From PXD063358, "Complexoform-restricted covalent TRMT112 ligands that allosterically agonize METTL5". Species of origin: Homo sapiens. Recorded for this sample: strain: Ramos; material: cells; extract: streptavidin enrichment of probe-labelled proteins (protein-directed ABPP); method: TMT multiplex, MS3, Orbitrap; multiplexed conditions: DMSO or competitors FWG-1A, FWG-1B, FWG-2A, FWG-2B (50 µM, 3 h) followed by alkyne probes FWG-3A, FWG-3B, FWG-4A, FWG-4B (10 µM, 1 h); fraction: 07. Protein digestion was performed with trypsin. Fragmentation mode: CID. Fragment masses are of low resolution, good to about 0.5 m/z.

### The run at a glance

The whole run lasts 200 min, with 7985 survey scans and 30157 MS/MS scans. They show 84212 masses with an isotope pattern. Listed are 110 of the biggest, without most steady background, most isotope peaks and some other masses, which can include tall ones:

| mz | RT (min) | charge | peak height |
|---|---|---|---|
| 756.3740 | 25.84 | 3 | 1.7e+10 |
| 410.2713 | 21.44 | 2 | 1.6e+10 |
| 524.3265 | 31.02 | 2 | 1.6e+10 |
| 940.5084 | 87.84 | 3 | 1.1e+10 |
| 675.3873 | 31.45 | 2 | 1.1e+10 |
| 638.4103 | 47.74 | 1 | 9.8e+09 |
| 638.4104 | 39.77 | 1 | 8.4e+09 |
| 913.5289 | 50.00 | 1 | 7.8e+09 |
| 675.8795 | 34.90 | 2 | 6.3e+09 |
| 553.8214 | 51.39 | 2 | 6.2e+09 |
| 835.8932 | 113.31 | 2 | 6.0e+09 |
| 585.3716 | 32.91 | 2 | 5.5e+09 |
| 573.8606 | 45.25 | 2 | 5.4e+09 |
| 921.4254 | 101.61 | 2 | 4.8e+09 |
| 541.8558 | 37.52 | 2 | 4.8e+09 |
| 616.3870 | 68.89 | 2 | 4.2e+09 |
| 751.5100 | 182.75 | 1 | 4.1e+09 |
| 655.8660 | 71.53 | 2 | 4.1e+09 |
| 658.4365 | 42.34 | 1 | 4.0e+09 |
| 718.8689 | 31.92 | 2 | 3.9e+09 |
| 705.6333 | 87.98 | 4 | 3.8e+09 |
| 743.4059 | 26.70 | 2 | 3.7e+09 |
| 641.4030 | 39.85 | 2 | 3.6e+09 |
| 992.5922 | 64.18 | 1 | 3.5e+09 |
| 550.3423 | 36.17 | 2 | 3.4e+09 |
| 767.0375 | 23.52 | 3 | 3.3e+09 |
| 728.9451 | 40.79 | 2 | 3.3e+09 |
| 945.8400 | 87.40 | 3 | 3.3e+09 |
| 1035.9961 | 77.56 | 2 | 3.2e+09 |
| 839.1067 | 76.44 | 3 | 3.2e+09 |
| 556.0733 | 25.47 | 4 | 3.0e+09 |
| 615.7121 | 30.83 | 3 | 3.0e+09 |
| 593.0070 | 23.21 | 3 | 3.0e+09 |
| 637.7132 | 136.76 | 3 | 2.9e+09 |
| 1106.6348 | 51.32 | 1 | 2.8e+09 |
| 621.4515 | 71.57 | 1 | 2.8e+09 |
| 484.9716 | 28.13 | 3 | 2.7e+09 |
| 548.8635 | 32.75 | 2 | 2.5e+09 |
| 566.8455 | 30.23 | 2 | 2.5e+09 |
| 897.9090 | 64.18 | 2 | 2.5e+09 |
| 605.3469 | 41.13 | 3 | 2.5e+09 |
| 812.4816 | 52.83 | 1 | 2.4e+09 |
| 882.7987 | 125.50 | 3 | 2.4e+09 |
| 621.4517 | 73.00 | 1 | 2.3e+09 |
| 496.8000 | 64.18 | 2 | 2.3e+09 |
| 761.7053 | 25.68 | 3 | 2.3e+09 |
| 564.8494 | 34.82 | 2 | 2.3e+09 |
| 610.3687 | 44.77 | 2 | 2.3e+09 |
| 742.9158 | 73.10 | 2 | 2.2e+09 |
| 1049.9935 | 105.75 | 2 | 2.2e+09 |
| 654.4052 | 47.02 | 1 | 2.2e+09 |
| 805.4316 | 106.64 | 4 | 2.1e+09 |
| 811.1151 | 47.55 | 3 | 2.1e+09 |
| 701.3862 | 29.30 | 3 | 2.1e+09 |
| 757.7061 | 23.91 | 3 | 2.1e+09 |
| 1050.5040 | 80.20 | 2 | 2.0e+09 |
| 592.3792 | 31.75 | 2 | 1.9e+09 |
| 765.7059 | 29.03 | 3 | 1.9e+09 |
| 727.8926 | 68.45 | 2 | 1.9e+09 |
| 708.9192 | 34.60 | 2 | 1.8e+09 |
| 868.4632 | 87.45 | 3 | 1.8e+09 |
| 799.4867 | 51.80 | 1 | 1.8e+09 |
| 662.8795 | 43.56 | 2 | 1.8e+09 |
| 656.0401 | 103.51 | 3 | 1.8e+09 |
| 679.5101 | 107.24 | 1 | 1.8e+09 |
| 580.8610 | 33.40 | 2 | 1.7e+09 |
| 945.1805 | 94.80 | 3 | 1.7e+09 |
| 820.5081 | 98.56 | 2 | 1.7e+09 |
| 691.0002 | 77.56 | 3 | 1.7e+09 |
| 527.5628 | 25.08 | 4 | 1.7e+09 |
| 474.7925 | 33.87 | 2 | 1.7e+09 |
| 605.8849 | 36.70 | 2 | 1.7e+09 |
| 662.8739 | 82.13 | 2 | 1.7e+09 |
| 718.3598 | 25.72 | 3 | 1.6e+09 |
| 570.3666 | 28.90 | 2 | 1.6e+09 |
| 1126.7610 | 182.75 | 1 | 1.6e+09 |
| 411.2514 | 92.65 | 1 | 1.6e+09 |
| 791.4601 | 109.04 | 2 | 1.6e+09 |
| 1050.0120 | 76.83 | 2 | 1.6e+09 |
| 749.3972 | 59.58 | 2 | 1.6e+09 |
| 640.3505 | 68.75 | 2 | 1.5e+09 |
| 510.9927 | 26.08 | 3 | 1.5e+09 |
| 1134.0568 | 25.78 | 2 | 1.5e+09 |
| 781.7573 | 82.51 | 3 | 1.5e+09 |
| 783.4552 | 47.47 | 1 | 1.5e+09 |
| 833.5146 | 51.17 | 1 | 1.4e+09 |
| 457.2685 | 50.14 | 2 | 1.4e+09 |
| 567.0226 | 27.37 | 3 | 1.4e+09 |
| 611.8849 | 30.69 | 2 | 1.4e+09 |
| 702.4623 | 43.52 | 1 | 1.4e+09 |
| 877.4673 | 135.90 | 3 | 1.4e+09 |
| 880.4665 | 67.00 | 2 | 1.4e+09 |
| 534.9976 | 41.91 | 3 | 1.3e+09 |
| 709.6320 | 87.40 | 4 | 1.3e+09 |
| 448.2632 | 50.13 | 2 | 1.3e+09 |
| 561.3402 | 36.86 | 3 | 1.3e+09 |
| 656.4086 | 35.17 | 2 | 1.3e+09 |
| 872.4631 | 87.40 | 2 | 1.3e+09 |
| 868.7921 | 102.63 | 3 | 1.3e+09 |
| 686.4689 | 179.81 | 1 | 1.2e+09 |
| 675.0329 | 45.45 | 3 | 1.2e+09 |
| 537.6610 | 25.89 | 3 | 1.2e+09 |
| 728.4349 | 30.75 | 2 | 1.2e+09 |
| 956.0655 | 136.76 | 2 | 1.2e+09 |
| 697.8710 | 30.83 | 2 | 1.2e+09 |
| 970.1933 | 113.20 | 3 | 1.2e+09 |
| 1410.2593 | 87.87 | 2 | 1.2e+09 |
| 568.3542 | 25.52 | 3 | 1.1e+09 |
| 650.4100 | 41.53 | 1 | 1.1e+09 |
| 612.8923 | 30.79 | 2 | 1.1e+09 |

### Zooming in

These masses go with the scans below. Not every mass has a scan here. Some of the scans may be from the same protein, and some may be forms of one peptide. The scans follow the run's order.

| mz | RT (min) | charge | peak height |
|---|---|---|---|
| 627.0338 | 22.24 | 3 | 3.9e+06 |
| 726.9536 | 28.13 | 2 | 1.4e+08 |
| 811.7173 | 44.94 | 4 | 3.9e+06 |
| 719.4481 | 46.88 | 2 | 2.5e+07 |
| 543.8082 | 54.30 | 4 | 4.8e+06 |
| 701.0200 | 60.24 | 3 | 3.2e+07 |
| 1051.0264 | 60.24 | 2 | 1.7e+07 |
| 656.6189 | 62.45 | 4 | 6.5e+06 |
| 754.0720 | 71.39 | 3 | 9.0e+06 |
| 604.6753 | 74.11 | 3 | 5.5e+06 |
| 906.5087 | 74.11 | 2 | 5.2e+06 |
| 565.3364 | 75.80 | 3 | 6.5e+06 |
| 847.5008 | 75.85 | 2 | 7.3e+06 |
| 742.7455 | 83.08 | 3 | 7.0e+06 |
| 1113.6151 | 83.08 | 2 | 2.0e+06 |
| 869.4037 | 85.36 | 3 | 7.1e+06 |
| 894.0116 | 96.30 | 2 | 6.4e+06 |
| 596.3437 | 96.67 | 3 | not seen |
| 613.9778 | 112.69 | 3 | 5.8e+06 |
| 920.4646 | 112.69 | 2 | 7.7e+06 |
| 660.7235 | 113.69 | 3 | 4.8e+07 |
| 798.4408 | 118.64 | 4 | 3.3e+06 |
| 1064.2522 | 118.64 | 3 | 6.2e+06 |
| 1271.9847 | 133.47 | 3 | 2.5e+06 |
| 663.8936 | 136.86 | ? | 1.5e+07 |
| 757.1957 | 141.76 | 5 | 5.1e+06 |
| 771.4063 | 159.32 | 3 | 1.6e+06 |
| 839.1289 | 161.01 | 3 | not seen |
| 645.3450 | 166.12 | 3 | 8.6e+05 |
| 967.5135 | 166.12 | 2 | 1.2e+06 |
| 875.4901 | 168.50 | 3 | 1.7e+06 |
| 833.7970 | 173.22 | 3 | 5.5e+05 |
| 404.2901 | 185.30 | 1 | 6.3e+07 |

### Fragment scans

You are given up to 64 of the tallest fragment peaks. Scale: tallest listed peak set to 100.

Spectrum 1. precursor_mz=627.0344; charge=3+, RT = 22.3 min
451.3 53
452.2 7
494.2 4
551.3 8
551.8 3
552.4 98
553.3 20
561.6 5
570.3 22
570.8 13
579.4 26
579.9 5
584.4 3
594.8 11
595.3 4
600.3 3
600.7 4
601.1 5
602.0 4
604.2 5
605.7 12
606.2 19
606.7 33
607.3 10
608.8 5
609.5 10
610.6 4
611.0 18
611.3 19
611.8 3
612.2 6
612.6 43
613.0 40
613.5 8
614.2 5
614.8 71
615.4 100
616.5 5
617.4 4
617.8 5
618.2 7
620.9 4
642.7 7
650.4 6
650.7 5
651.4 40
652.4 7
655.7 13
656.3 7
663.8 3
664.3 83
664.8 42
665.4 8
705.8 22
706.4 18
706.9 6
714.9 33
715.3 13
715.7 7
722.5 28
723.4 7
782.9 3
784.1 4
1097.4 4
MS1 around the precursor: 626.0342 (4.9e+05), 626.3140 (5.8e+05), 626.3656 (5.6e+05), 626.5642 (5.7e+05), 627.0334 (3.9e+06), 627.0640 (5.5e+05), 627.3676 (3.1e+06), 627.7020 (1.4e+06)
Best hit: not identified

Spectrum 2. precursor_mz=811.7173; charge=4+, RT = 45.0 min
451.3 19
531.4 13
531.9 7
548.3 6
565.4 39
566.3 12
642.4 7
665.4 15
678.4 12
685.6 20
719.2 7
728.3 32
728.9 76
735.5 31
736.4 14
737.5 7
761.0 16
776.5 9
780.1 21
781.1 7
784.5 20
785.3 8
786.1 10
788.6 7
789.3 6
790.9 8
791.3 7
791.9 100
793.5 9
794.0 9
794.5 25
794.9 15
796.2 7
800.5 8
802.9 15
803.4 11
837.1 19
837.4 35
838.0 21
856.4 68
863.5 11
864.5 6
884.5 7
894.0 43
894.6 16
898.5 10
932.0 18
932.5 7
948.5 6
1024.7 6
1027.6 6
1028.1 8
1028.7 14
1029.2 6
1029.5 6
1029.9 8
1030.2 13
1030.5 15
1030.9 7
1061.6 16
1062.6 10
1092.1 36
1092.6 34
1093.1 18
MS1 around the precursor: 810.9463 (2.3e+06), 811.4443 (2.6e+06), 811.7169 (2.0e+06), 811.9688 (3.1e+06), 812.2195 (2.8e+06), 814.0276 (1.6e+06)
Best hit: [TMTpro]-K[TMTpro]AESK[TMTpro]EPIEEEPTGAGLNK[TMTpro]
How sure: 99%
Protein: Splicing regulator SDE2 (SDE2, Q6IQ49)
Fragment assignments: b5 2+ or b11 3+ = 728.9, b16 3+ = 856.4, b17 3+ = 894.0, y2 = 565.4, b11 2+ = 1092.1, b15 3+ = 837.4, y4 = 735.5, b10 3+ = 685.6, y1 = 451.3, b18 3+ = 932.0, b12 3+ = 761.0, y8 = 1061.6, y14 2+ = 894.6, y4 13C = 736.4, y8 2+ = 531.4, y2 13C = 566.3, y3 = 678.4, y6 = 863.5, b8 2+ = 898.5, y8 13C = 1062.6, b6 2+ = 793.5, y2-NH3 = 548.3, b4 = 1024.7, b10 2+ = 1027.6, y6 13C = 864.5

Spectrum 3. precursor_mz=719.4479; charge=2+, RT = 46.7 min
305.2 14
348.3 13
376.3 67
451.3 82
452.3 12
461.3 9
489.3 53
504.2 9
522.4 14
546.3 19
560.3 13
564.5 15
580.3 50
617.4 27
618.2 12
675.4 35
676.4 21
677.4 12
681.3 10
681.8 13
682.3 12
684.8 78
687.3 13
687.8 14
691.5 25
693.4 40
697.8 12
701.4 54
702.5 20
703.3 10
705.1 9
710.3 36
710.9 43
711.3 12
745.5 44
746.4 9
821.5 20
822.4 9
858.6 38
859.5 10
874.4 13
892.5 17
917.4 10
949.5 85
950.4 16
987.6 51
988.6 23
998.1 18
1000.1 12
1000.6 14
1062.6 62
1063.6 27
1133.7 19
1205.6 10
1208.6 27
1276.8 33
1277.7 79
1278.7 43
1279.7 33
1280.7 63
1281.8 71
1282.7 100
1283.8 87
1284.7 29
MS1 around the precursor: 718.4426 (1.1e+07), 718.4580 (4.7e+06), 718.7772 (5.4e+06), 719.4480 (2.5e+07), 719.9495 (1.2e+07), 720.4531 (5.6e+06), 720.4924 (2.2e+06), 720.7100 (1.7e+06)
Best hit: [TMTpro]-ALGAQIEK[TMTpro]
How sure: 98%
Protein: Splicing regulator SDE2 (SDE2, Q6IQ49)
Fragment assignments: y6 = 949.5, y1 = 451.3, b1 = 376.3, y7 = 1062.6, b2 = 489.3, b7 = 987.6, y2 = 580.3, b5 = 745.5, y3 = 693.4, b6 = 858.6, parent-H2O 2+ = 710.3, b4 = 617.4, y7 13C = 1063.6, b7 13C = 988.6, y4 = 821.5, b3 = 546.3, y5 = 892.5, y6 13C = 950.4, a1 = 348.3, y1 13C = 452.3, b4 13C = 618.2, b6 13C = 859.5, y4 13C = 822.4, a2 = 461.3, b5 13C = 746.4

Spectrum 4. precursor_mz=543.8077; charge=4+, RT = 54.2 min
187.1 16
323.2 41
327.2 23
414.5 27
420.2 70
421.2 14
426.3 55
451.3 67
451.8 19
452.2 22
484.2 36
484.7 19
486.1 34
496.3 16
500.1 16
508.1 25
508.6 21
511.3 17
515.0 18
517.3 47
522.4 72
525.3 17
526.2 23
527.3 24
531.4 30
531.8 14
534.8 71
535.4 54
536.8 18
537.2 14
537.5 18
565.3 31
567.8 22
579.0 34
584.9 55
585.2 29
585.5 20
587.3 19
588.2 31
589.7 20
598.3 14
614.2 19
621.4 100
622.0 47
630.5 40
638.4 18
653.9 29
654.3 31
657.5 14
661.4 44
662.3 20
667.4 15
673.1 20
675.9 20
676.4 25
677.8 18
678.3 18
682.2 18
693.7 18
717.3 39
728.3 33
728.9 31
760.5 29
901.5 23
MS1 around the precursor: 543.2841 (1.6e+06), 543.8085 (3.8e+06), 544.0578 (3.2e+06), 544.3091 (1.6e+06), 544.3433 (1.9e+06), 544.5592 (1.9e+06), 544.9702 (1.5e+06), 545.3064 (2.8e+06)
Best hit: [TMTpro]-DPAETLHLSEPLGGK[TMTpro]
How sure: 99%
Protein: Deaminated glutathione amidase (NIT1, Q86X76)
Fragment assignments: y9 2+ = 621.4, b7 2+ = 534.8, b1 = 420.2, y1 = 451.3, b2 = 517.3, b4 = 717.3, y11 3+ = 486.1, y11 2+ = 728.3, y3 = 565.3, b3 = 588.2, y10 2+ = 677.8, y7 2+ = 496.3, b1 13C = 421.2

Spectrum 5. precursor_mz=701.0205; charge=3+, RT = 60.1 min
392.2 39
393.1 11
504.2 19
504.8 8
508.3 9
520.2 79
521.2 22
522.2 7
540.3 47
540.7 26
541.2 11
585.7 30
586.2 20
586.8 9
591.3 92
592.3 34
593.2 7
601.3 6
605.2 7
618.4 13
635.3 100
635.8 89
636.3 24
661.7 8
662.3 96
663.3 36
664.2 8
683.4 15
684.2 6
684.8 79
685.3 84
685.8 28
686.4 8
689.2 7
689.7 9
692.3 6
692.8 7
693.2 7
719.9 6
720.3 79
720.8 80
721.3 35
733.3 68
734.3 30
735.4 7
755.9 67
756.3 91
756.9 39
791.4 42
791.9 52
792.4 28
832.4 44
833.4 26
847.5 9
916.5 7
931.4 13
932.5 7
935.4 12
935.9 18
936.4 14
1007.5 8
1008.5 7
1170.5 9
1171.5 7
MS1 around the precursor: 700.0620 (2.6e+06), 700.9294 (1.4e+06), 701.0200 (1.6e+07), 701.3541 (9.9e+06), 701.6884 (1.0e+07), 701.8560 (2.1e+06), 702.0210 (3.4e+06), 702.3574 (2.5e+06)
Best hit: [TMTpro]-AIETQC[Carbamidomethyl]YVVAAAQC[Carbamidomethyl]GR
How sure: 99%
Protein: Deaminated glutathione amidase (NIT1, Q86X76)
Fragment assignments: b8 2+ = 635.3, y6 = 662.3, y5 = 591.3, b11 2+ = 756.3, b9 2+ = 685.3, b10 2+ = 720.8, y4 = 520.2, y7 = 733.3, b12 2+ = 791.9, y8 = 832.4, y3 = 392.2, y6 13C = 663.3, y5 13C = 592.3, y7 13C = 734.3, y8 13C = 833.4, y4 13C = 521.2, b14 2+ = 935.9, y9 = 931.4, b3 = 618.4, y3 13C = 393.1, b5 = 847.5, b7 = 1170.5, b6 = 1007.5, y9 13C = 932.5, b7 13C = 1171.5

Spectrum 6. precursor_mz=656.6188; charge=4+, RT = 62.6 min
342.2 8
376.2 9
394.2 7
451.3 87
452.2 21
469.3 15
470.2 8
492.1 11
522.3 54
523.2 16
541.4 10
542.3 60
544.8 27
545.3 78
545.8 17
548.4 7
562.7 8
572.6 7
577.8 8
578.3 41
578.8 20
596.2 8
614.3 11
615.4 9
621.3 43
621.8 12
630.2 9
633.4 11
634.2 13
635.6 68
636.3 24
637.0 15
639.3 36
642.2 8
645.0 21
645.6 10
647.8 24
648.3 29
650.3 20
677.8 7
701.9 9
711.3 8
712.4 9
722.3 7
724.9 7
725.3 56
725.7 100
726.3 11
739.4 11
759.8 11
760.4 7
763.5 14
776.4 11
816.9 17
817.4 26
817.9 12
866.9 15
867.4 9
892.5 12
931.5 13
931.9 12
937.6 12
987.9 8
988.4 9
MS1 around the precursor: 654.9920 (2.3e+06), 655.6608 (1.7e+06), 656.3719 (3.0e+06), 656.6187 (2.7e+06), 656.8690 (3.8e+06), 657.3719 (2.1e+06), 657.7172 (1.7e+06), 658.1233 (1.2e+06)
Best hit: [TMTpro]-DVDAAYM[Oxidation]NK[TMTpro]VELQAK[TMTpro]
How sure: 90%
Could also be: [TMTpro]-DVDSAYMNK[TMTpro]VELQAK[TMTpro] [5%]
Another sequence also explains some of the peaks.
Protein: Keratin, type II cytoskeletal 6B (KRT6B, P04259) (or a close relative), a common contaminant
Fragment assignments for the leading candidate: y1 = 451.3, y2 = 522.3, y1 13C = 452.2, y3 = 650.3, b9 2+ = 816.9, y2 13C = 523.2, y4 = 763.5, b3 = 634.2, y5 = 892.5, b5 = 776.4, y7 2+ = 712.4, b12 2+ = 987.9, y8-H2O 2+ = 760.4

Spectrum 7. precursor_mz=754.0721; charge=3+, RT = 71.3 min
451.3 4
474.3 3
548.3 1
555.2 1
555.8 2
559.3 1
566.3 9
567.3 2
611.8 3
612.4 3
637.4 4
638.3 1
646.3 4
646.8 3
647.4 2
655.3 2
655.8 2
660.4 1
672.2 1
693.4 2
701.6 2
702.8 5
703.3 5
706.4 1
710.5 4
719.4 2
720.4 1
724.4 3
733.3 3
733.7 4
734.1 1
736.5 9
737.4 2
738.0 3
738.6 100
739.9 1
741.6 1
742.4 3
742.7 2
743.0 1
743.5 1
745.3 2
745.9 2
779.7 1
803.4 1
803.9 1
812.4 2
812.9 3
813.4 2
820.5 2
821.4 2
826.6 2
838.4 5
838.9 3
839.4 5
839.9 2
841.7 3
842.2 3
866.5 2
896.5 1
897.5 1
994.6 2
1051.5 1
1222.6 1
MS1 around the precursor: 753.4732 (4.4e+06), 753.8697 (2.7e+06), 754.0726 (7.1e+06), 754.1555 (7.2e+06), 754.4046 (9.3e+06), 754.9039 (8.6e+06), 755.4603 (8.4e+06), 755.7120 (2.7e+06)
Best hit: [TMTpro]-QNTAFQDLSINSADK[TMTpro]
How sure: 90%
Protein: Outer kinetochore KNL1 complex subunit KNL1 (KNL1, Q8NG31)
Fragment assignments: y2 = 566.3, b10-H2O 2+ = 702.8, y5 = 838.4, y3 = 637.4, y1 = 451.3, b9-H2O 2+ = 646.3, b8 2+ = 611.8, y4 = 724.4, b13-H2O 2+ = 838.9, b12 2+ = 812.4, y5-H2O = 820.5, y3 13C = 638.3

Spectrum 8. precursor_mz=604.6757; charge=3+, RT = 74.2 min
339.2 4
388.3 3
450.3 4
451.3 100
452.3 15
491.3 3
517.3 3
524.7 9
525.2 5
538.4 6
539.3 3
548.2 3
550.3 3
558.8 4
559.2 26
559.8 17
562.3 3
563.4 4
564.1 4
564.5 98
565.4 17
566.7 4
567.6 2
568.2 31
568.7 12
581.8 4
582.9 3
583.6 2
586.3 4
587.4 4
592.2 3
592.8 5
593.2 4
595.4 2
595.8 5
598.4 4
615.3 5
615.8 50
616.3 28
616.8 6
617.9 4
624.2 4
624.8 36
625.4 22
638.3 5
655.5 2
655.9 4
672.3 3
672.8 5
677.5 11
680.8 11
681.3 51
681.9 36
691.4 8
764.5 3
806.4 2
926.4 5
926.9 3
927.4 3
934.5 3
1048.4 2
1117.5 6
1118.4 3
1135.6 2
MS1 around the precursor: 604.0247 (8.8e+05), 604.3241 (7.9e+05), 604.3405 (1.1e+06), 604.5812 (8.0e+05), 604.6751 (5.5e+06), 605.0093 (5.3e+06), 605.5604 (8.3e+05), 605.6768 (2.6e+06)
Best hit: [TMTpro]-WAEDQNSLLK[TMTpro]
How sure: 99%
Protein: E3 SUMO-protein ligase RanBP2 (RANBP2, P49792) (or a close relative)
Fragment assignments: y1 = 451.3, y2 = 564.5, b9 2+ = 681.3, b8-H2O 2+ = 615.8, b8 2+ = 624.8, b7 2+ = 568.2, b7-H2O 2+ = 559.2, y2 13C = 565.4, y1 13C = 452.3, y3 = 677.5, b6 2+ = 524.7, b3 = 691.4, b1 = 491.3, b2 = 562.3, b5 = 934.5, y4 = 764.5, b4 = 806.4, b7 = 1135.6, b6 = 1048.4

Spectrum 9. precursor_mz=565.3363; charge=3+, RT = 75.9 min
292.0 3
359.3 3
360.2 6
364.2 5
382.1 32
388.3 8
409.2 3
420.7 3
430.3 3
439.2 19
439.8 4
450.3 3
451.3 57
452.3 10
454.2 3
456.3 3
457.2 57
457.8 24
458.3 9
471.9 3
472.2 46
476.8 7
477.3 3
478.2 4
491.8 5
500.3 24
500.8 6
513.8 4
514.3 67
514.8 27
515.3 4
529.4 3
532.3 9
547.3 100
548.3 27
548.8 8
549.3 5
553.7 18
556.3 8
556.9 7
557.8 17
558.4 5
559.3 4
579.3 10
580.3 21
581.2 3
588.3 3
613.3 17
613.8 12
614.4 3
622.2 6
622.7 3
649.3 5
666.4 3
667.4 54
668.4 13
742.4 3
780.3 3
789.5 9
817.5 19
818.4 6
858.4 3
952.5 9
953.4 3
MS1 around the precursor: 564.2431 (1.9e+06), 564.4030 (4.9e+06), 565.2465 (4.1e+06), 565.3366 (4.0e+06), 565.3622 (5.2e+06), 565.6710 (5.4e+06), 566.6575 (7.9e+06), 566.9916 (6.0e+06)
Best hit: [TMTpro]-GLLDNPISEK[TMTpro]
How sure: 99%
Protein: Outer kinetochore KNL1 complex subunit KNL1 (KNL1, Q8NG31)
Fragment assignments: b7 2+ = 514.3, y1 = 451.3, y3 = 667.4, b6 2+ = 457.8, y2 = 580.3, y5 2+ = 439.2, b5 = 817.5, y7 2+ = 553.7, b8 2+ = 557.8, b9-H2O 2+ = 613.3, y3 13C = 668.4, y1 13C = 452.3, b5 13C = 818.4, y2 13C = 581.2, b3 = 588.3, y4 = 780.3

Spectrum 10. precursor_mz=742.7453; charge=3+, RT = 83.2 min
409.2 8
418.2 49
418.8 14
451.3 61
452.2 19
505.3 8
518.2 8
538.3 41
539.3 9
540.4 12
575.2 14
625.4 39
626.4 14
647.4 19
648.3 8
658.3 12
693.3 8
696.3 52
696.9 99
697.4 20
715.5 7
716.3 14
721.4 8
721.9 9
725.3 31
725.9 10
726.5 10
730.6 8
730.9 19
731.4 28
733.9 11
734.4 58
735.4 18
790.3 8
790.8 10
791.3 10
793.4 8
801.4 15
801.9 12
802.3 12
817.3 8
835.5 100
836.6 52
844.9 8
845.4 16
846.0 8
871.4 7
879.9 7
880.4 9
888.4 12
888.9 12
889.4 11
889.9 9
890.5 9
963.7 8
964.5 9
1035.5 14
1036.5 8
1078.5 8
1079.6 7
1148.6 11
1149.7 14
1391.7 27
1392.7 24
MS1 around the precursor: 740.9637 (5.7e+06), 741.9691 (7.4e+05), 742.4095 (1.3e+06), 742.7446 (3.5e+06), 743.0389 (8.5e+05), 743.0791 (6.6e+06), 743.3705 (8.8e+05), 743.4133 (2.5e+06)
Best hit: [TMTpro]-DVQSPGFLNEPLSSK[TMTpro]
How sure: 99%
Protein: Outer kinetochore KNL1 complex subunit KNL1 (KNL1, Q8NG31)
Fragment assignments: y5 = 835.5, y1 = 451.3, b4 = 734.4, b10 2+ = 696.3, y5 13C = 836.6, y5 2+ = 418.2, y2 = 538.3, y3 = 625.4, b10 = 1391.7, b10 13C = 1392.7, y1 13C = 452.2, b3 = 647.4, b4 13C = 735.4, b12 2+ = 801.4, b7 = 1035.5, b4-H2O = 716.3, y3 13C = 626.4, b6 = 888.4, b14 2+ = 888.9, b8 = 1148.6, y12 2+ = 790.8, y6 = 964.5, y2 13C = 539.3, b7 13C = 1036.5, b13 2+ = 844.9, y4-NH3 = 721.4, b3 13C = 648.3, y7 = 1078.5, b7 2+ = 518.2, b6-NH3 = 871.4

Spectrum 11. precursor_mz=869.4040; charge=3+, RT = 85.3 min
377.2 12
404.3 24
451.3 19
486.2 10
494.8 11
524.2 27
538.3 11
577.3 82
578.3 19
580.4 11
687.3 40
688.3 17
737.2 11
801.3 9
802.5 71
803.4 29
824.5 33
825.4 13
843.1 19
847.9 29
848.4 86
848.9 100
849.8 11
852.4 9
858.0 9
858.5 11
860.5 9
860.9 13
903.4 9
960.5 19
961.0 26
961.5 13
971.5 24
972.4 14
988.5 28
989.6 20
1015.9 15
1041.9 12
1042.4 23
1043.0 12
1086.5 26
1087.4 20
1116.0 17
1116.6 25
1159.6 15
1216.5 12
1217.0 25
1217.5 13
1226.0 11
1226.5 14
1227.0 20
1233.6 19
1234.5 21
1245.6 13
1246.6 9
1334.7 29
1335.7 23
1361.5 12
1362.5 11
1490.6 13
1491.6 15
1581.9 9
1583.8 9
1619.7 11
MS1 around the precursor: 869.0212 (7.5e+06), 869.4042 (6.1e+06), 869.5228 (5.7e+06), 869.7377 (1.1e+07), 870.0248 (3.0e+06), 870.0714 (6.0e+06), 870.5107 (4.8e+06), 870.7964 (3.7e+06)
Best hit: [TMTpro]-SANPQWQEQFDFHYFSDR
How sure: 99%
Protein: Multiple C2 and transmembrane domain-containing protein 2 (MCTP2, Q6DN12)
Fragment assignments: b3 = 577.3, b5 = 802.5, y5 = 687.3, y6 = 824.5, b5 13C = 803.4, b6 = 988.5, y4 = 524.2, y8 = 1086.5, b7 = 1116.6, b17 2+ = 1217.0, y7 = 971.5, y8 13C = 1087.4, b6 13C = 989.6, b13 2+ = 960.5, y9 = 1233.6, b3 13C = 578.3, y5 13C = 688.3, b15 2+ = 1116.0, y15 2+ = 1015.9, y7 13C = 972.4, y6 13C = 825.4, b8 = 1245.6, y11 = 1490.6, y10 = 1361.5, b14 2+ = 1041.9, y3 = 377.2, y10 13C = 1362.5, y7 2+ = 486.2, y13 2+ = 903.4, b8 13C = 1246.6

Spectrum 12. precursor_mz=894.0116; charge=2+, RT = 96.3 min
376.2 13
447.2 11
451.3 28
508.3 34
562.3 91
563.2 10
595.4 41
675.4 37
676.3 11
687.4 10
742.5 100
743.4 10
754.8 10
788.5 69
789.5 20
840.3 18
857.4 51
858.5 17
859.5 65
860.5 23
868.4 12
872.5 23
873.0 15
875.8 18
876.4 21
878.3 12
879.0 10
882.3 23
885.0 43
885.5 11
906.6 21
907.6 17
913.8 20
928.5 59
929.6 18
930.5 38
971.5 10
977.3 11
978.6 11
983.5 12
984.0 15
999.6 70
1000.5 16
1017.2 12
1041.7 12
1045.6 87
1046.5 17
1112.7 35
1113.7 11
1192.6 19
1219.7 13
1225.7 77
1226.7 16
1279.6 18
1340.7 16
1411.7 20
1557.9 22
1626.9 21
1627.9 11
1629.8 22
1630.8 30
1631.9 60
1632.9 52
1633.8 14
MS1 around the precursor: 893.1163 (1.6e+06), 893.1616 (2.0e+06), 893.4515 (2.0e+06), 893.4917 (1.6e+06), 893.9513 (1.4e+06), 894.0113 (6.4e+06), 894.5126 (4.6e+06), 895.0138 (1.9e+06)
Best hit: [TMTpro]-AADLLAADFSGK[TMTpro]
How sure: 99%
Protein: Multiple C2 and transmembrane domain-containing protein 2 (MCTP2, Q6DN12)
Fragment assignments: y4 = 742.5, b3 = 562.3, b8 = 1045.6, y9 = 1225.7, y7 = 999.6, b5 = 788.5, b6 = 859.5, y6 = 928.5, y5 = 857.4, parent-H2O 2+ = 885.0, y3 = 595.4, b7 = 930.5, b4 = 675.4, y8 = 1112.7, y2 = 508.3, y1 = 451.3, b6 13C = 860.5, y11 = 1411.7, b5 13C = 789.5, b9 = 1192.6, y6 13C = 929.6, b10 = 1279.6, b8 13C = 1046.5, y5 13C = 858.5, y7 13C = 1000.5, y9 13C = 1226.7, y10 = 1340.7, b1 = 376.2, b2 = 447.2, b4 13C = 676.3, y8 13C = 1113.7, b3 13C = 563.2, y4 13C = 743.4

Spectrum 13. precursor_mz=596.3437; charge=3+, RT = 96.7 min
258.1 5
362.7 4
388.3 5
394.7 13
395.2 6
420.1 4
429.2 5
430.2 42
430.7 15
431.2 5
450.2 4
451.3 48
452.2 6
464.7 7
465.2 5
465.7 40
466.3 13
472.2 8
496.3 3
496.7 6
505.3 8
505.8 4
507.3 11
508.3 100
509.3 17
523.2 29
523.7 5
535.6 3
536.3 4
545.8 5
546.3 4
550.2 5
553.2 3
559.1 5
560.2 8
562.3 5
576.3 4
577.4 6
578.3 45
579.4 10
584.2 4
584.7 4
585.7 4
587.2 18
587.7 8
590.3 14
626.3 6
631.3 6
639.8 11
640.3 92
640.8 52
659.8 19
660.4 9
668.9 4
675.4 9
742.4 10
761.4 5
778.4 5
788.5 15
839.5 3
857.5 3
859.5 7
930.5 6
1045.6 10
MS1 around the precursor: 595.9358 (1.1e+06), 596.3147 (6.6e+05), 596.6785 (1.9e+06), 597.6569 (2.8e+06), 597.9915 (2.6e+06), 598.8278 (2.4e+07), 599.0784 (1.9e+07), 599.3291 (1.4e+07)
Same neutral mass as scan 12, at another charge and at about the same time. Recurring here: scan 12's b5, b6, b7, b8, y1, y2, y4 and y5.
Best hit: [TMTpro]-AADLLAADFSGK[TMTpro]
How sure: 99%
Protein: Multiple C2 and transmembrane domain-containing protein 2 (MCTP2, Q6DN12)
Fragment assignments: y2 = 508.3, b10 2+ = 640.3, y1 = 451.3, y3-NH3 = 578.3, b6 2+ = 430.2, b7 2+ = 465.7, b8 2+ = 523.2, b11-H2O 2+ = 659.8, y2 13C = 509.3, b5 = 788.5, parent-H2O 3+ = 590.3, b5 2+ = 394.7, y4 = 742.4, y3-NH3 13C = 579.4, b8 = 1045.6, b4 = 675.4, b6 = 859.5, y6 2+ = 464.7, y1 13C = 452.2, b7 = 930.5, y3-H2O = 577.4, b3 = 562.3, b11 2+ = 668.9, y5 = 857.5, y5-H2O = 839.5

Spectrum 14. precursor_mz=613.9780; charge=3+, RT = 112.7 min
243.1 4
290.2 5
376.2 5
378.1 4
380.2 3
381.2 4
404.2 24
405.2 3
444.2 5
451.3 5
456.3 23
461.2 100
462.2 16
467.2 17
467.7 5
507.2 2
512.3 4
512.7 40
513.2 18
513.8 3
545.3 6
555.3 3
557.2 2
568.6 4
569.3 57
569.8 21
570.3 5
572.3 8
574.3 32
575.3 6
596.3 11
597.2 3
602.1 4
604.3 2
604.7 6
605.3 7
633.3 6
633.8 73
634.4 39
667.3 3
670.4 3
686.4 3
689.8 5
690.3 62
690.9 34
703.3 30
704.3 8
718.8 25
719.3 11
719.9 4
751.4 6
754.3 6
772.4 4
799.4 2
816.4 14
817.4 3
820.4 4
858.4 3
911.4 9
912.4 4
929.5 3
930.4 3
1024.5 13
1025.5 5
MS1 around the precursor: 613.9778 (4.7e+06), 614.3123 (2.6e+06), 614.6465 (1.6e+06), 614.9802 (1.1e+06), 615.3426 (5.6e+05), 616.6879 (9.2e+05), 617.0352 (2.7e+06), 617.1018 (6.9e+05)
Best hit: [TMTpro]-SDPFC[Carbamidomethyl]LLELGNDR
How sure: 99%
Protein: Multiple C2 and transmembrane domain-containing protein 2 (MCTP2, Q6DN12)
Fragment assignments: y4 = 461.2, b8 2+ = 633.8, b9 2+ = 690.3, b7 2+ = 569.3, b6 2+ = 512.7, y5 = 574.3, y6 = 703.3, b10 2+ = 718.8, y3 = 404.2, y8-H2O 2+ or b5 2+ = 456.3, y4 13C = 462.2, y7 = 816.4, b6 = 1024.5, b5 = 911.4, y6 13C = 704.3, y5 13C = 575.3, b4 = 751.4, y9 2+ = 545.3, y2 = 290.2, y4-NH3 = 444.2, b6 13C = 1025.5, b5 13C = 912.4, y3 13C = 405.2, y7 13C = 817.4, y8 = 929.5, y11 2+ = 667.3, b3 = 604.3, y7-NH3 = 799.4, y5-NH3 = 557.2

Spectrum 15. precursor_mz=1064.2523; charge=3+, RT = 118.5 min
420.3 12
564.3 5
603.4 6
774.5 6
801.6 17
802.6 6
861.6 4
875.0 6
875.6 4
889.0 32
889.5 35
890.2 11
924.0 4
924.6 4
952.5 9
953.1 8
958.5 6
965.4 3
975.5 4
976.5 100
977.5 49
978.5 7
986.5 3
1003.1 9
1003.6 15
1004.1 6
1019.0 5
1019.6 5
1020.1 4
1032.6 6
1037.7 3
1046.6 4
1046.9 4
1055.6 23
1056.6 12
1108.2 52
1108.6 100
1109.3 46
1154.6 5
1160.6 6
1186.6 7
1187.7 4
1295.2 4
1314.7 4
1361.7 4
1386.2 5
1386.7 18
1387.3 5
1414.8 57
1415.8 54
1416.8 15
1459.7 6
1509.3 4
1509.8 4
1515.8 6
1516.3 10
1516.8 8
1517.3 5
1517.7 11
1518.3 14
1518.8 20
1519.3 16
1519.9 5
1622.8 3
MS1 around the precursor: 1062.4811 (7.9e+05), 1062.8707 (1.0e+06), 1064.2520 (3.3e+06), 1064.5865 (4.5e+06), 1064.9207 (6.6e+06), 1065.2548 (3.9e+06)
Best hit: [TMTpro]-DSGPLSDPITGK[TMTpro]PYVPLLEAEEVR
How sure: 99%
Protein: ATP-dependent RNA helicase DHX30 (DHX30, Q7L2E3)
Fragment assignments: b7 = 976.5, y12 = 1414.8, y12 13C = 1415.8, y17 2+ = 1108.2, b7 13C = 977.5, b12 2+ = 889.0, y9 = 1055.6, y23 2+ = 1386.7, y9 13C = 1056.6, b1 = 420.3, y15 2+ = 1003.1, y14 2+ = 952.5, b9 = 1186.6, b5 = 774.5, y5 = 603.4, b14 2+ = 1019.0, y10 = 1154.6, b3 = 564.3, b6 = 861.6, b9 13C = 1187.7, y13 2+ = 924.0, y9-H2O = 1037.7

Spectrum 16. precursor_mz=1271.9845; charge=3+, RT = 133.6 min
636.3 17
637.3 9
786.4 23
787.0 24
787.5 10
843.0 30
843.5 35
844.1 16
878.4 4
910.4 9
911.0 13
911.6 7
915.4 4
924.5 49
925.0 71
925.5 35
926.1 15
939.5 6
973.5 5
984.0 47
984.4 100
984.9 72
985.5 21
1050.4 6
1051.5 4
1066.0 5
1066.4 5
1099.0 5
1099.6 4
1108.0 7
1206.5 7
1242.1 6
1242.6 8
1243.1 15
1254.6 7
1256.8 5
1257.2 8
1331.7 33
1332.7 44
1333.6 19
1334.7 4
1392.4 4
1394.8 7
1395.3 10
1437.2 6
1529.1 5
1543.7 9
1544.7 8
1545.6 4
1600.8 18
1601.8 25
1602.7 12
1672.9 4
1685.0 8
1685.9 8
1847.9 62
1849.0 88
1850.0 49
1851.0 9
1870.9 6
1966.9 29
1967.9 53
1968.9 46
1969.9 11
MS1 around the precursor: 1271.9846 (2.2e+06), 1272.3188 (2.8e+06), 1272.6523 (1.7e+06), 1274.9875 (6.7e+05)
Best hit: [TMTpro]-K[TMTpro]SDLFQEDLYPPTAGPDPALTAEEW[Dioxidation]LGGR
How sure: 35%
Could also be: anything else [65%]
Protein: Coronin-1A (CORO1A, P31146), if the peptide is right
Fragment assignments: y19 2+ = 984.4, b10 13C = 1849.0, b10 2+ = 925.0, b10 = 1847.9, y12 = 1331.7, b9 2+ = 843.0, y19 = 1966.9, b8 2+ = 786.4, y15 = 1600.8, y14 = 1543.7, b17 2+ = 1242.6, b9 13C = 1685.9, y14 13C = 1544.7, b9 = 1685.0, b3 = 939.5, y9 = 1050.4, y20 2+ = 1066.0, y7 = 878.4, y9 13C = 1051.5

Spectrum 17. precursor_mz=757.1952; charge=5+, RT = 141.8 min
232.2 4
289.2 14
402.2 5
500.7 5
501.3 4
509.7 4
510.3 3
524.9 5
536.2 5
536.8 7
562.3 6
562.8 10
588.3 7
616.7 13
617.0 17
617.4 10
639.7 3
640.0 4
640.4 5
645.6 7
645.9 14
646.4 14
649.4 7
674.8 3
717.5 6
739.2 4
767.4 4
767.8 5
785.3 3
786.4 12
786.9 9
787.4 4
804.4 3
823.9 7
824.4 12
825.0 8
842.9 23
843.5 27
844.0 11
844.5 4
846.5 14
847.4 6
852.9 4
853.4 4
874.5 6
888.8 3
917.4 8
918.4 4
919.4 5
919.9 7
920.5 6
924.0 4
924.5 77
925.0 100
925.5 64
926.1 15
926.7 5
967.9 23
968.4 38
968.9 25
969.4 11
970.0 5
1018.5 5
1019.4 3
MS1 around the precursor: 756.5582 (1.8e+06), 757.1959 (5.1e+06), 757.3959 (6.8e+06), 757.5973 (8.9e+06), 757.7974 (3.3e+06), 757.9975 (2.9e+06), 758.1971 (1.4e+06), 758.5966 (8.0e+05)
Best hit: [TMTpro]-K[TMTpro]SDLFQEDLYPPTAGPDPALTAEEWLGGR
How sure: 99%
Protein: Coronin-1A (CORO1A, P31146)
Fragment assignments: b10 2+ = 925.0, y19 2+ = 968.4, b9 2+ = 843.5, y3 = 289.2, y7 = 846.5, b8 2+ = 786.4, y8 = 917.4, y5 = 588.3, y7 13C = 847.4, y6 = 717.5, y4 = 402.2, y9 = 1018.5, y2 = 232.2, y8 13C = 918.4, y9 13C = 1019.4

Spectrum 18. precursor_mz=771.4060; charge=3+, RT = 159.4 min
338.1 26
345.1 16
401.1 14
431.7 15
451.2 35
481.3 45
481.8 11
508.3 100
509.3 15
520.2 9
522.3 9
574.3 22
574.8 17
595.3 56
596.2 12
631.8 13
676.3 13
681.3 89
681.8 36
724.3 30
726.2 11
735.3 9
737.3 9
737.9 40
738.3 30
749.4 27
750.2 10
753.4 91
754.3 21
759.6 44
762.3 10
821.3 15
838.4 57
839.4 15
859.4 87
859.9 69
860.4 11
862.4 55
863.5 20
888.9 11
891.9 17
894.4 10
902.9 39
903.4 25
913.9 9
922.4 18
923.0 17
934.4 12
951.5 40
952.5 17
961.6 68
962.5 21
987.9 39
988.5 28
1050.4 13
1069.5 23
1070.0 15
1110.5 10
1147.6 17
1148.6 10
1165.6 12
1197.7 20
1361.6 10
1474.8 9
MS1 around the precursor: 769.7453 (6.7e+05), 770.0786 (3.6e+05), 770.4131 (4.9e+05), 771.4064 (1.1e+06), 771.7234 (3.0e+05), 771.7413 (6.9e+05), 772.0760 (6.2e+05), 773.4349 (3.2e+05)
Best hit: [TMTpro]-DTDIIVWDVINESGLYR
How sure: 99%
Protein: WD repeat-containing protein 3 (WDR3, Q9UNX4)
Fragment assignments: y4 = 508.3, b9 2+ = 681.3, b12 2+ = 859.4, b6 = 961.6, y7 = 838.4, y5 = 595.3, b5 = 862.4, b6 2+ = 481.3, b10 2+ = 737.9, y8 = 951.5, b15 2+ = 987.9, b13 2+ = 902.9, y3 = 451.2, y6 = 724.3, b4 = 749.4, y2 = 338.1, b16 2+ = 1069.5, y10-H2O 2+ or b7 2+ = 574.3, b6 13C = 962.5, b5 13C = 863.5, b14-H2O 2+ = 922.4, b7 = 1147.6, y8 13C = 952.5, y4 13C = 509.3, y7-NH3 = 821.3, y7 13C = 839.4, b8 2+ = 631.8, y9 = 1050.4, y11 2+ = 676.3, y10 = 1165.6, y5 13C = 596.2, y8-NH3 = 934.4, y12 2+ = 726.2, b7 13C = 1148.6, b9 = 1361.6, b4 13C = 750.2, b10 = 1474.8

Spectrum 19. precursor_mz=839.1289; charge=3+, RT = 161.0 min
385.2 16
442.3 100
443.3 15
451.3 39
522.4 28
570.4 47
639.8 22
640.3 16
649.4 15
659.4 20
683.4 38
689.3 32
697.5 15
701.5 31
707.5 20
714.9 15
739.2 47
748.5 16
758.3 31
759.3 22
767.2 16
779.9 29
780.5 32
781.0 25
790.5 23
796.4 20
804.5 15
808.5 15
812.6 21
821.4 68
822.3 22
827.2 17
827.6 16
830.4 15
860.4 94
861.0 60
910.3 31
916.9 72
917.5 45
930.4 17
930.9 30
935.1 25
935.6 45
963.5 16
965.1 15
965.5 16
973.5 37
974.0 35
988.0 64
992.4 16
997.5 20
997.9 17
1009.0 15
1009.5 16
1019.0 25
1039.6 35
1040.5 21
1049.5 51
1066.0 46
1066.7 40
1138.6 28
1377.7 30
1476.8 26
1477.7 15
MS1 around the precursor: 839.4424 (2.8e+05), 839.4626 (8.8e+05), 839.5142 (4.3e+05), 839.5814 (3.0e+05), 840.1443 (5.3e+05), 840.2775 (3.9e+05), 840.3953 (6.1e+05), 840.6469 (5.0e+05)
Best hit: [TMTpro]-AVLIDM[Oxidation]EEGVVNEILQGPLR
How sure: 90%
Protein: Tubulin epsilon chain (TUBE1, Q9UJT0)
Fragment assignments: y4 = 442.3, b13 2+ = 860.4, b14 2+ = 916.9, b11 2+ = 739.2, b17 2+ = 1066.0, y6 = 683.4, b15 2+ = 973.5, y9 = 1039.6, b10 2+ = 689.3, b4 = 701.5, b10 = 1377.7, y10 = 1138.6, b11 = 1476.8, y9 13C = 1040.5, y7 = 796.4, y3 = 385.2, b6 = 963.5, b11 13C = 1477.7, y4 13C = 443.3

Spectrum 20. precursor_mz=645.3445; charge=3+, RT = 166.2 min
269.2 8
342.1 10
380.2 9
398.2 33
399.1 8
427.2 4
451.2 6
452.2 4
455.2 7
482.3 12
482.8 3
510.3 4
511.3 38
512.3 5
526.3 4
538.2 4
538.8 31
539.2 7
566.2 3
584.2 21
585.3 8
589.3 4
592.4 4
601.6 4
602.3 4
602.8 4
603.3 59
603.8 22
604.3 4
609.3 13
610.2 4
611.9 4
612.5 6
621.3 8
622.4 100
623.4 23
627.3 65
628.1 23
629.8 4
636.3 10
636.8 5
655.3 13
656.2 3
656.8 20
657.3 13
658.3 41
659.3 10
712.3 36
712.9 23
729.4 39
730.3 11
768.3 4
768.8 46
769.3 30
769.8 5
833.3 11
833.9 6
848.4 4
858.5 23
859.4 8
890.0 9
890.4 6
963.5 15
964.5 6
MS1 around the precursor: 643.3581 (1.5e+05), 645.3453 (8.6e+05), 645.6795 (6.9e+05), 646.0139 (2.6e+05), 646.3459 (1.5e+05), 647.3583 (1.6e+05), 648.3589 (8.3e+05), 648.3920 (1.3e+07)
Best hit: [TMTpro]-GFIPEDLEAFIELH
How sure: 99%
Protein: Protein fem-1 homolog A (FEM1A, Q9BSK4)
Fragment assignments: b3 = 622.4, b8 2+ = 603.3, b11 2+ = 768.8, y5 = 658.3, y6 = 729.4, y4 = 511.3, b10 2+ = 712.3, y3 = 398.2, b7 2+ = 538.8, y7 = 858.5, b3 13C = 623.4, y11 2+ = 656.8, b6 = 963.5, b6 2+ = 482.3, b12 2+ = 833.3, y6 13C = 730.3, y5 13C = 659.3, b13 2+ = 890.0, y3-H2O = 380.2, y3 13C = 399.1, y7 13C = 859.4, y2 = 269.2, b6 13C = 964.5, y4 13C = 512.3, b5 = 848.4

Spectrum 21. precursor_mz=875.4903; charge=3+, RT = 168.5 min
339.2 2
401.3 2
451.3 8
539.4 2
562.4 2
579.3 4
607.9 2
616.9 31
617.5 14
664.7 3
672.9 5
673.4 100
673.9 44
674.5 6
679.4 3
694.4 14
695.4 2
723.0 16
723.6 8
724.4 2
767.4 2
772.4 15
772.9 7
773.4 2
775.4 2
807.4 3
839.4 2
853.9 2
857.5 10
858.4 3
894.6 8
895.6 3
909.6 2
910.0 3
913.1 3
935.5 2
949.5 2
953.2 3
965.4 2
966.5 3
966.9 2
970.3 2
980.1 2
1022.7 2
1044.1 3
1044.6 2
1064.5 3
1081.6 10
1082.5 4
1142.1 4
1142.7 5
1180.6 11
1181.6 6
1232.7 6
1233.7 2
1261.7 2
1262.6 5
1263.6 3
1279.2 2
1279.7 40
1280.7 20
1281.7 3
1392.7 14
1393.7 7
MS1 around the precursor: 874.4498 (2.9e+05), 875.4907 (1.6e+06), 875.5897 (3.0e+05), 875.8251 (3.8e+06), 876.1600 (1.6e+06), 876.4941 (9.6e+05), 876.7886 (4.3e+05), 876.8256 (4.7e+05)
Best hit: NLNPVWDEIVVLPIQSLDQK[TMTpro]
How sure: 99%
Protein: Multiple C2 and transmembrane domain-containing protein 2 (MCTP2, Q6DN12)
Fragment assignments: y9 2+ = 673.4, b11 = 1279.7, y8 2+ = 616.9, b11 13C = 1280.7, y10 2+ = 723.0, y11 2+ = 772.4, y3 = 694.4, b12 = 1392.7, b10 = 1180.6, b9 = 1081.6, y1 = 451.3, y5 = 894.6, b12 13C = 1393.7, y8 = 1232.7, b10 13C = 1181.6, b11-NH3 = 1262.6, y2 = 579.3, y17 2+ = 1142.1, b9 13C = 1082.5, y4 = 807.4, y5 13C = 895.6, b11-NH3 13C = 1263.6, y15 2+ = 1044.1, b9-NH3 = 1064.5, y6 = 1022.7, y3 13C = 695.4, b7 = 839.4, b16 2+ = 909.6, y8 13C = 1233.7

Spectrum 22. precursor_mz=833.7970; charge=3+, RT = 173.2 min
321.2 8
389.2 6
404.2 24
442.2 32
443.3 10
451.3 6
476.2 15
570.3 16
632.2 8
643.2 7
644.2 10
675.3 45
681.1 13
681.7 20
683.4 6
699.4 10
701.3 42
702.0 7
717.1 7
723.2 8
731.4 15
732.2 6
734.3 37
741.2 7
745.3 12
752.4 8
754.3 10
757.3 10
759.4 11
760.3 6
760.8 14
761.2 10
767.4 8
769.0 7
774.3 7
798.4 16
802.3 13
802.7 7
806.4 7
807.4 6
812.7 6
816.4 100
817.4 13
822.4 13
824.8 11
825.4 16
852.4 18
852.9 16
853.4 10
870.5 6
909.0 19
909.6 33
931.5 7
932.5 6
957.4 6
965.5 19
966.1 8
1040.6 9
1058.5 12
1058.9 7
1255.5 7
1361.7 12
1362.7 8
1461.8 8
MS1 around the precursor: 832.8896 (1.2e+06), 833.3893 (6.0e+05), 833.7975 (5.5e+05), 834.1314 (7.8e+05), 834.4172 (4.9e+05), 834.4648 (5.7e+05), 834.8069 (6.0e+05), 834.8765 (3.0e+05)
Against scan 19, this peptide measures about 16.00 Da lighter. Shared peaks include scan 19's b4 and y4. Shifted by that mass, divided by the ion's charge: that scan's b10 to 1361.7, b10 2+ to 681.7, b11 2+ to 731.4, b13 2+ to 852.4, b14 2+ to 909.0.
Best hit: [TMTpro]-AVLIDMEEGVVNEILQGPLR
How sure: 90%
Protein: Tubulin epsilon chain (TUBE1, Q9UJT0)
Fragment assignments: b5 = 816.4, b4 = 701.3, y4 = 442.2, b10 2+ = 681.7, b14 2+ = 909.0, b15 2+ = 965.5, b13 2+ = 852.4, b5-H2O = 798.4, y5 = 570.3, b11 2+ = 731.4, b5 13C = 817.4, b7-H2O or b17 2+ = 1058.5, b10 = 1361.7, y4 13C = 443.3, b10 13C = 1362.7

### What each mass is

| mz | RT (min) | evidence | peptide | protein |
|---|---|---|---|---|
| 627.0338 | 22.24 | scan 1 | unknown | - |
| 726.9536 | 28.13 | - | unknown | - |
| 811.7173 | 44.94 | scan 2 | [TMTpro]-K[TMTpro]AESK[TMTpro]EPIEEEPTGAGLNK[TMTpro] | SDE2 |
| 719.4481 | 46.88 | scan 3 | [TMTpro]-ALGAQIEK[TMTpro] | SDE2 |
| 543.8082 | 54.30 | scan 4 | [TMTpro]-DPAETLHLSEPLGGK[TMTpro] | NIT1 |
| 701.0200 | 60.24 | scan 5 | [TMTpro]-AIETQC[Carbamidomethyl]YVVAAAQC[Carbamidomethyl]GR | NIT1 |
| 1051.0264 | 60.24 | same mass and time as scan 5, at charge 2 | [TMTpro]-AIETQC[Carbamidomethyl]YVVAAAQC[Carbamidomethyl]GR | NIT1 |
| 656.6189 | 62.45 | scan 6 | [TMTpro]-DVDAAYM[Oxidation]NK[TMTpro]VELQAK[TMTpro] | KRT6B (or a close relative), a contaminant |
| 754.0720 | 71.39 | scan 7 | [TMTpro]-QNTAFQDLSINSADK[TMTpro] | KNL1 |
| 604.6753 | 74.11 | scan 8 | [TMTpro]-WAEDQNSLLK[TMTpro] | RANBP2 (or a close relative) |
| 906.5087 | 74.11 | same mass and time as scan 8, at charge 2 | [TMTpro]-WAEDQNSLLK[TMTpro] | RANBP2 (or a close relative) |
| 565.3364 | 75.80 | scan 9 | [TMTpro]-GLLDNPISEK[TMTpro] | KNL1 |
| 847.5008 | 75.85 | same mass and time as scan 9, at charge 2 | [TMTpro]-GLLDNPISEK[TMTpro] | KNL1 |
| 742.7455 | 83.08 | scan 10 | [TMTpro]-DVQSPGFLNEPLSSK[TMTpro] | KNL1 |
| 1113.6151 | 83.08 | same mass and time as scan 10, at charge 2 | [TMTpro]-DVQSPGFLNEPLSSK[TMTpro] | KNL1 |
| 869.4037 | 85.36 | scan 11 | [TMTpro]-SANPQWQEQFDFHYFSDR | MCTP2 |
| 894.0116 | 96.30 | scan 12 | [TMTpro]-AADLLAADFSGK[TMTpro] | MCTP2 |
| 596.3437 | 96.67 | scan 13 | [TMTpro]-AADLLAADFSGK[TMTpro] | MCTP2 |
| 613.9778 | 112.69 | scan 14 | [TMTpro]-SDPFC[Carbamidomethyl]LLELGNDR | MCTP2 |
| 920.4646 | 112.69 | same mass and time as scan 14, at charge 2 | [TMTpro]-SDPFC[Carbamidomethyl]LLELGNDR | MCTP2 |
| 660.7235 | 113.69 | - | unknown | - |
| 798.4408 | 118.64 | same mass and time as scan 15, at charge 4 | [TMTpro]-DSGPLSDPITGK[TMTpro]PYVPLLEAEEVR | DHX30 |
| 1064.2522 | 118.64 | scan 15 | [TMTpro]-DSGPLSDPITGK[TMTpro]PYVPLLEAEEVR | DHX30 |
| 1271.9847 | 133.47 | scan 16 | [TMTpro]-K[TMTpro]SDLFQEDLYPPTAGPDPALTAEEW[Dioxidation]LGGR (only a guess) | CORO1A, if the peptide is right |
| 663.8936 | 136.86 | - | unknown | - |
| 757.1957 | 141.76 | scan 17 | [TMTpro]-K[TMTpro]SDLFQEDLYPPTAGPDPALTAEEWLGGR | CORO1A |
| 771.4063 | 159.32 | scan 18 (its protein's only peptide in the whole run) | [TMTpro]-DTDIIVWDVINESGLYR | WDR3 (rests on one peptide) |
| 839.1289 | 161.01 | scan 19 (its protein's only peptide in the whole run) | [TMTpro]-AVLIDM[Oxidation]EEGVVNEILQGPLR | TUBE1 (rests on one peptide) |
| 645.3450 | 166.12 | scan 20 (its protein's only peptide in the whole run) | [TMTpro]-GFIPEDLEAFIELH | FEM1A (rests on one peptide) |
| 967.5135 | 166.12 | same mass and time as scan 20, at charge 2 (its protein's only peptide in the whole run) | [TMTpro]-GFIPEDLEAFIELH | FEM1A (rests on one peptide) |
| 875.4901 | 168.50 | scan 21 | NLNPVWDEIVVLPIQSLDQK[TMTpro] | MCTP2 |
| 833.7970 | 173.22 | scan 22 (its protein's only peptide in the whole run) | [TMTpro]-AVLIDMEEGVVNEILQGPLR | TUBE1 (rests on one peptide) |
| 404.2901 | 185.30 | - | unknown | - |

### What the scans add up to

- Scans 2 and 3: 2 peptides of Splicing regulator SDE2 (SDE2, Q6IQ49). These scans cover residues 87-94 and 323-341 of its 451 residues.
- Scans 4 and 5: 2 peptides of Deaminated glutathione amidase (NIT1, Q86X76). These scans cover residues 94-108 and 246-261 of its 327 residues.
- Scans 7, 9 and 10: 3 peptides of Outer kinetochore KNL1 complex subunit KNL1 (KNL1, Q8NG31). These scans cover residues 190-199, 394-408 and 1073-1087 of its 2342 residues.
- Scans 11, 12, 13, 14 and 21: 4 peptides of Multiple C2 and transmembrane domain-containing protein 2 (MCTP2, Q6DN12). These scans cover residues 237-256, 395-412 and 518-542 of its 878 residues.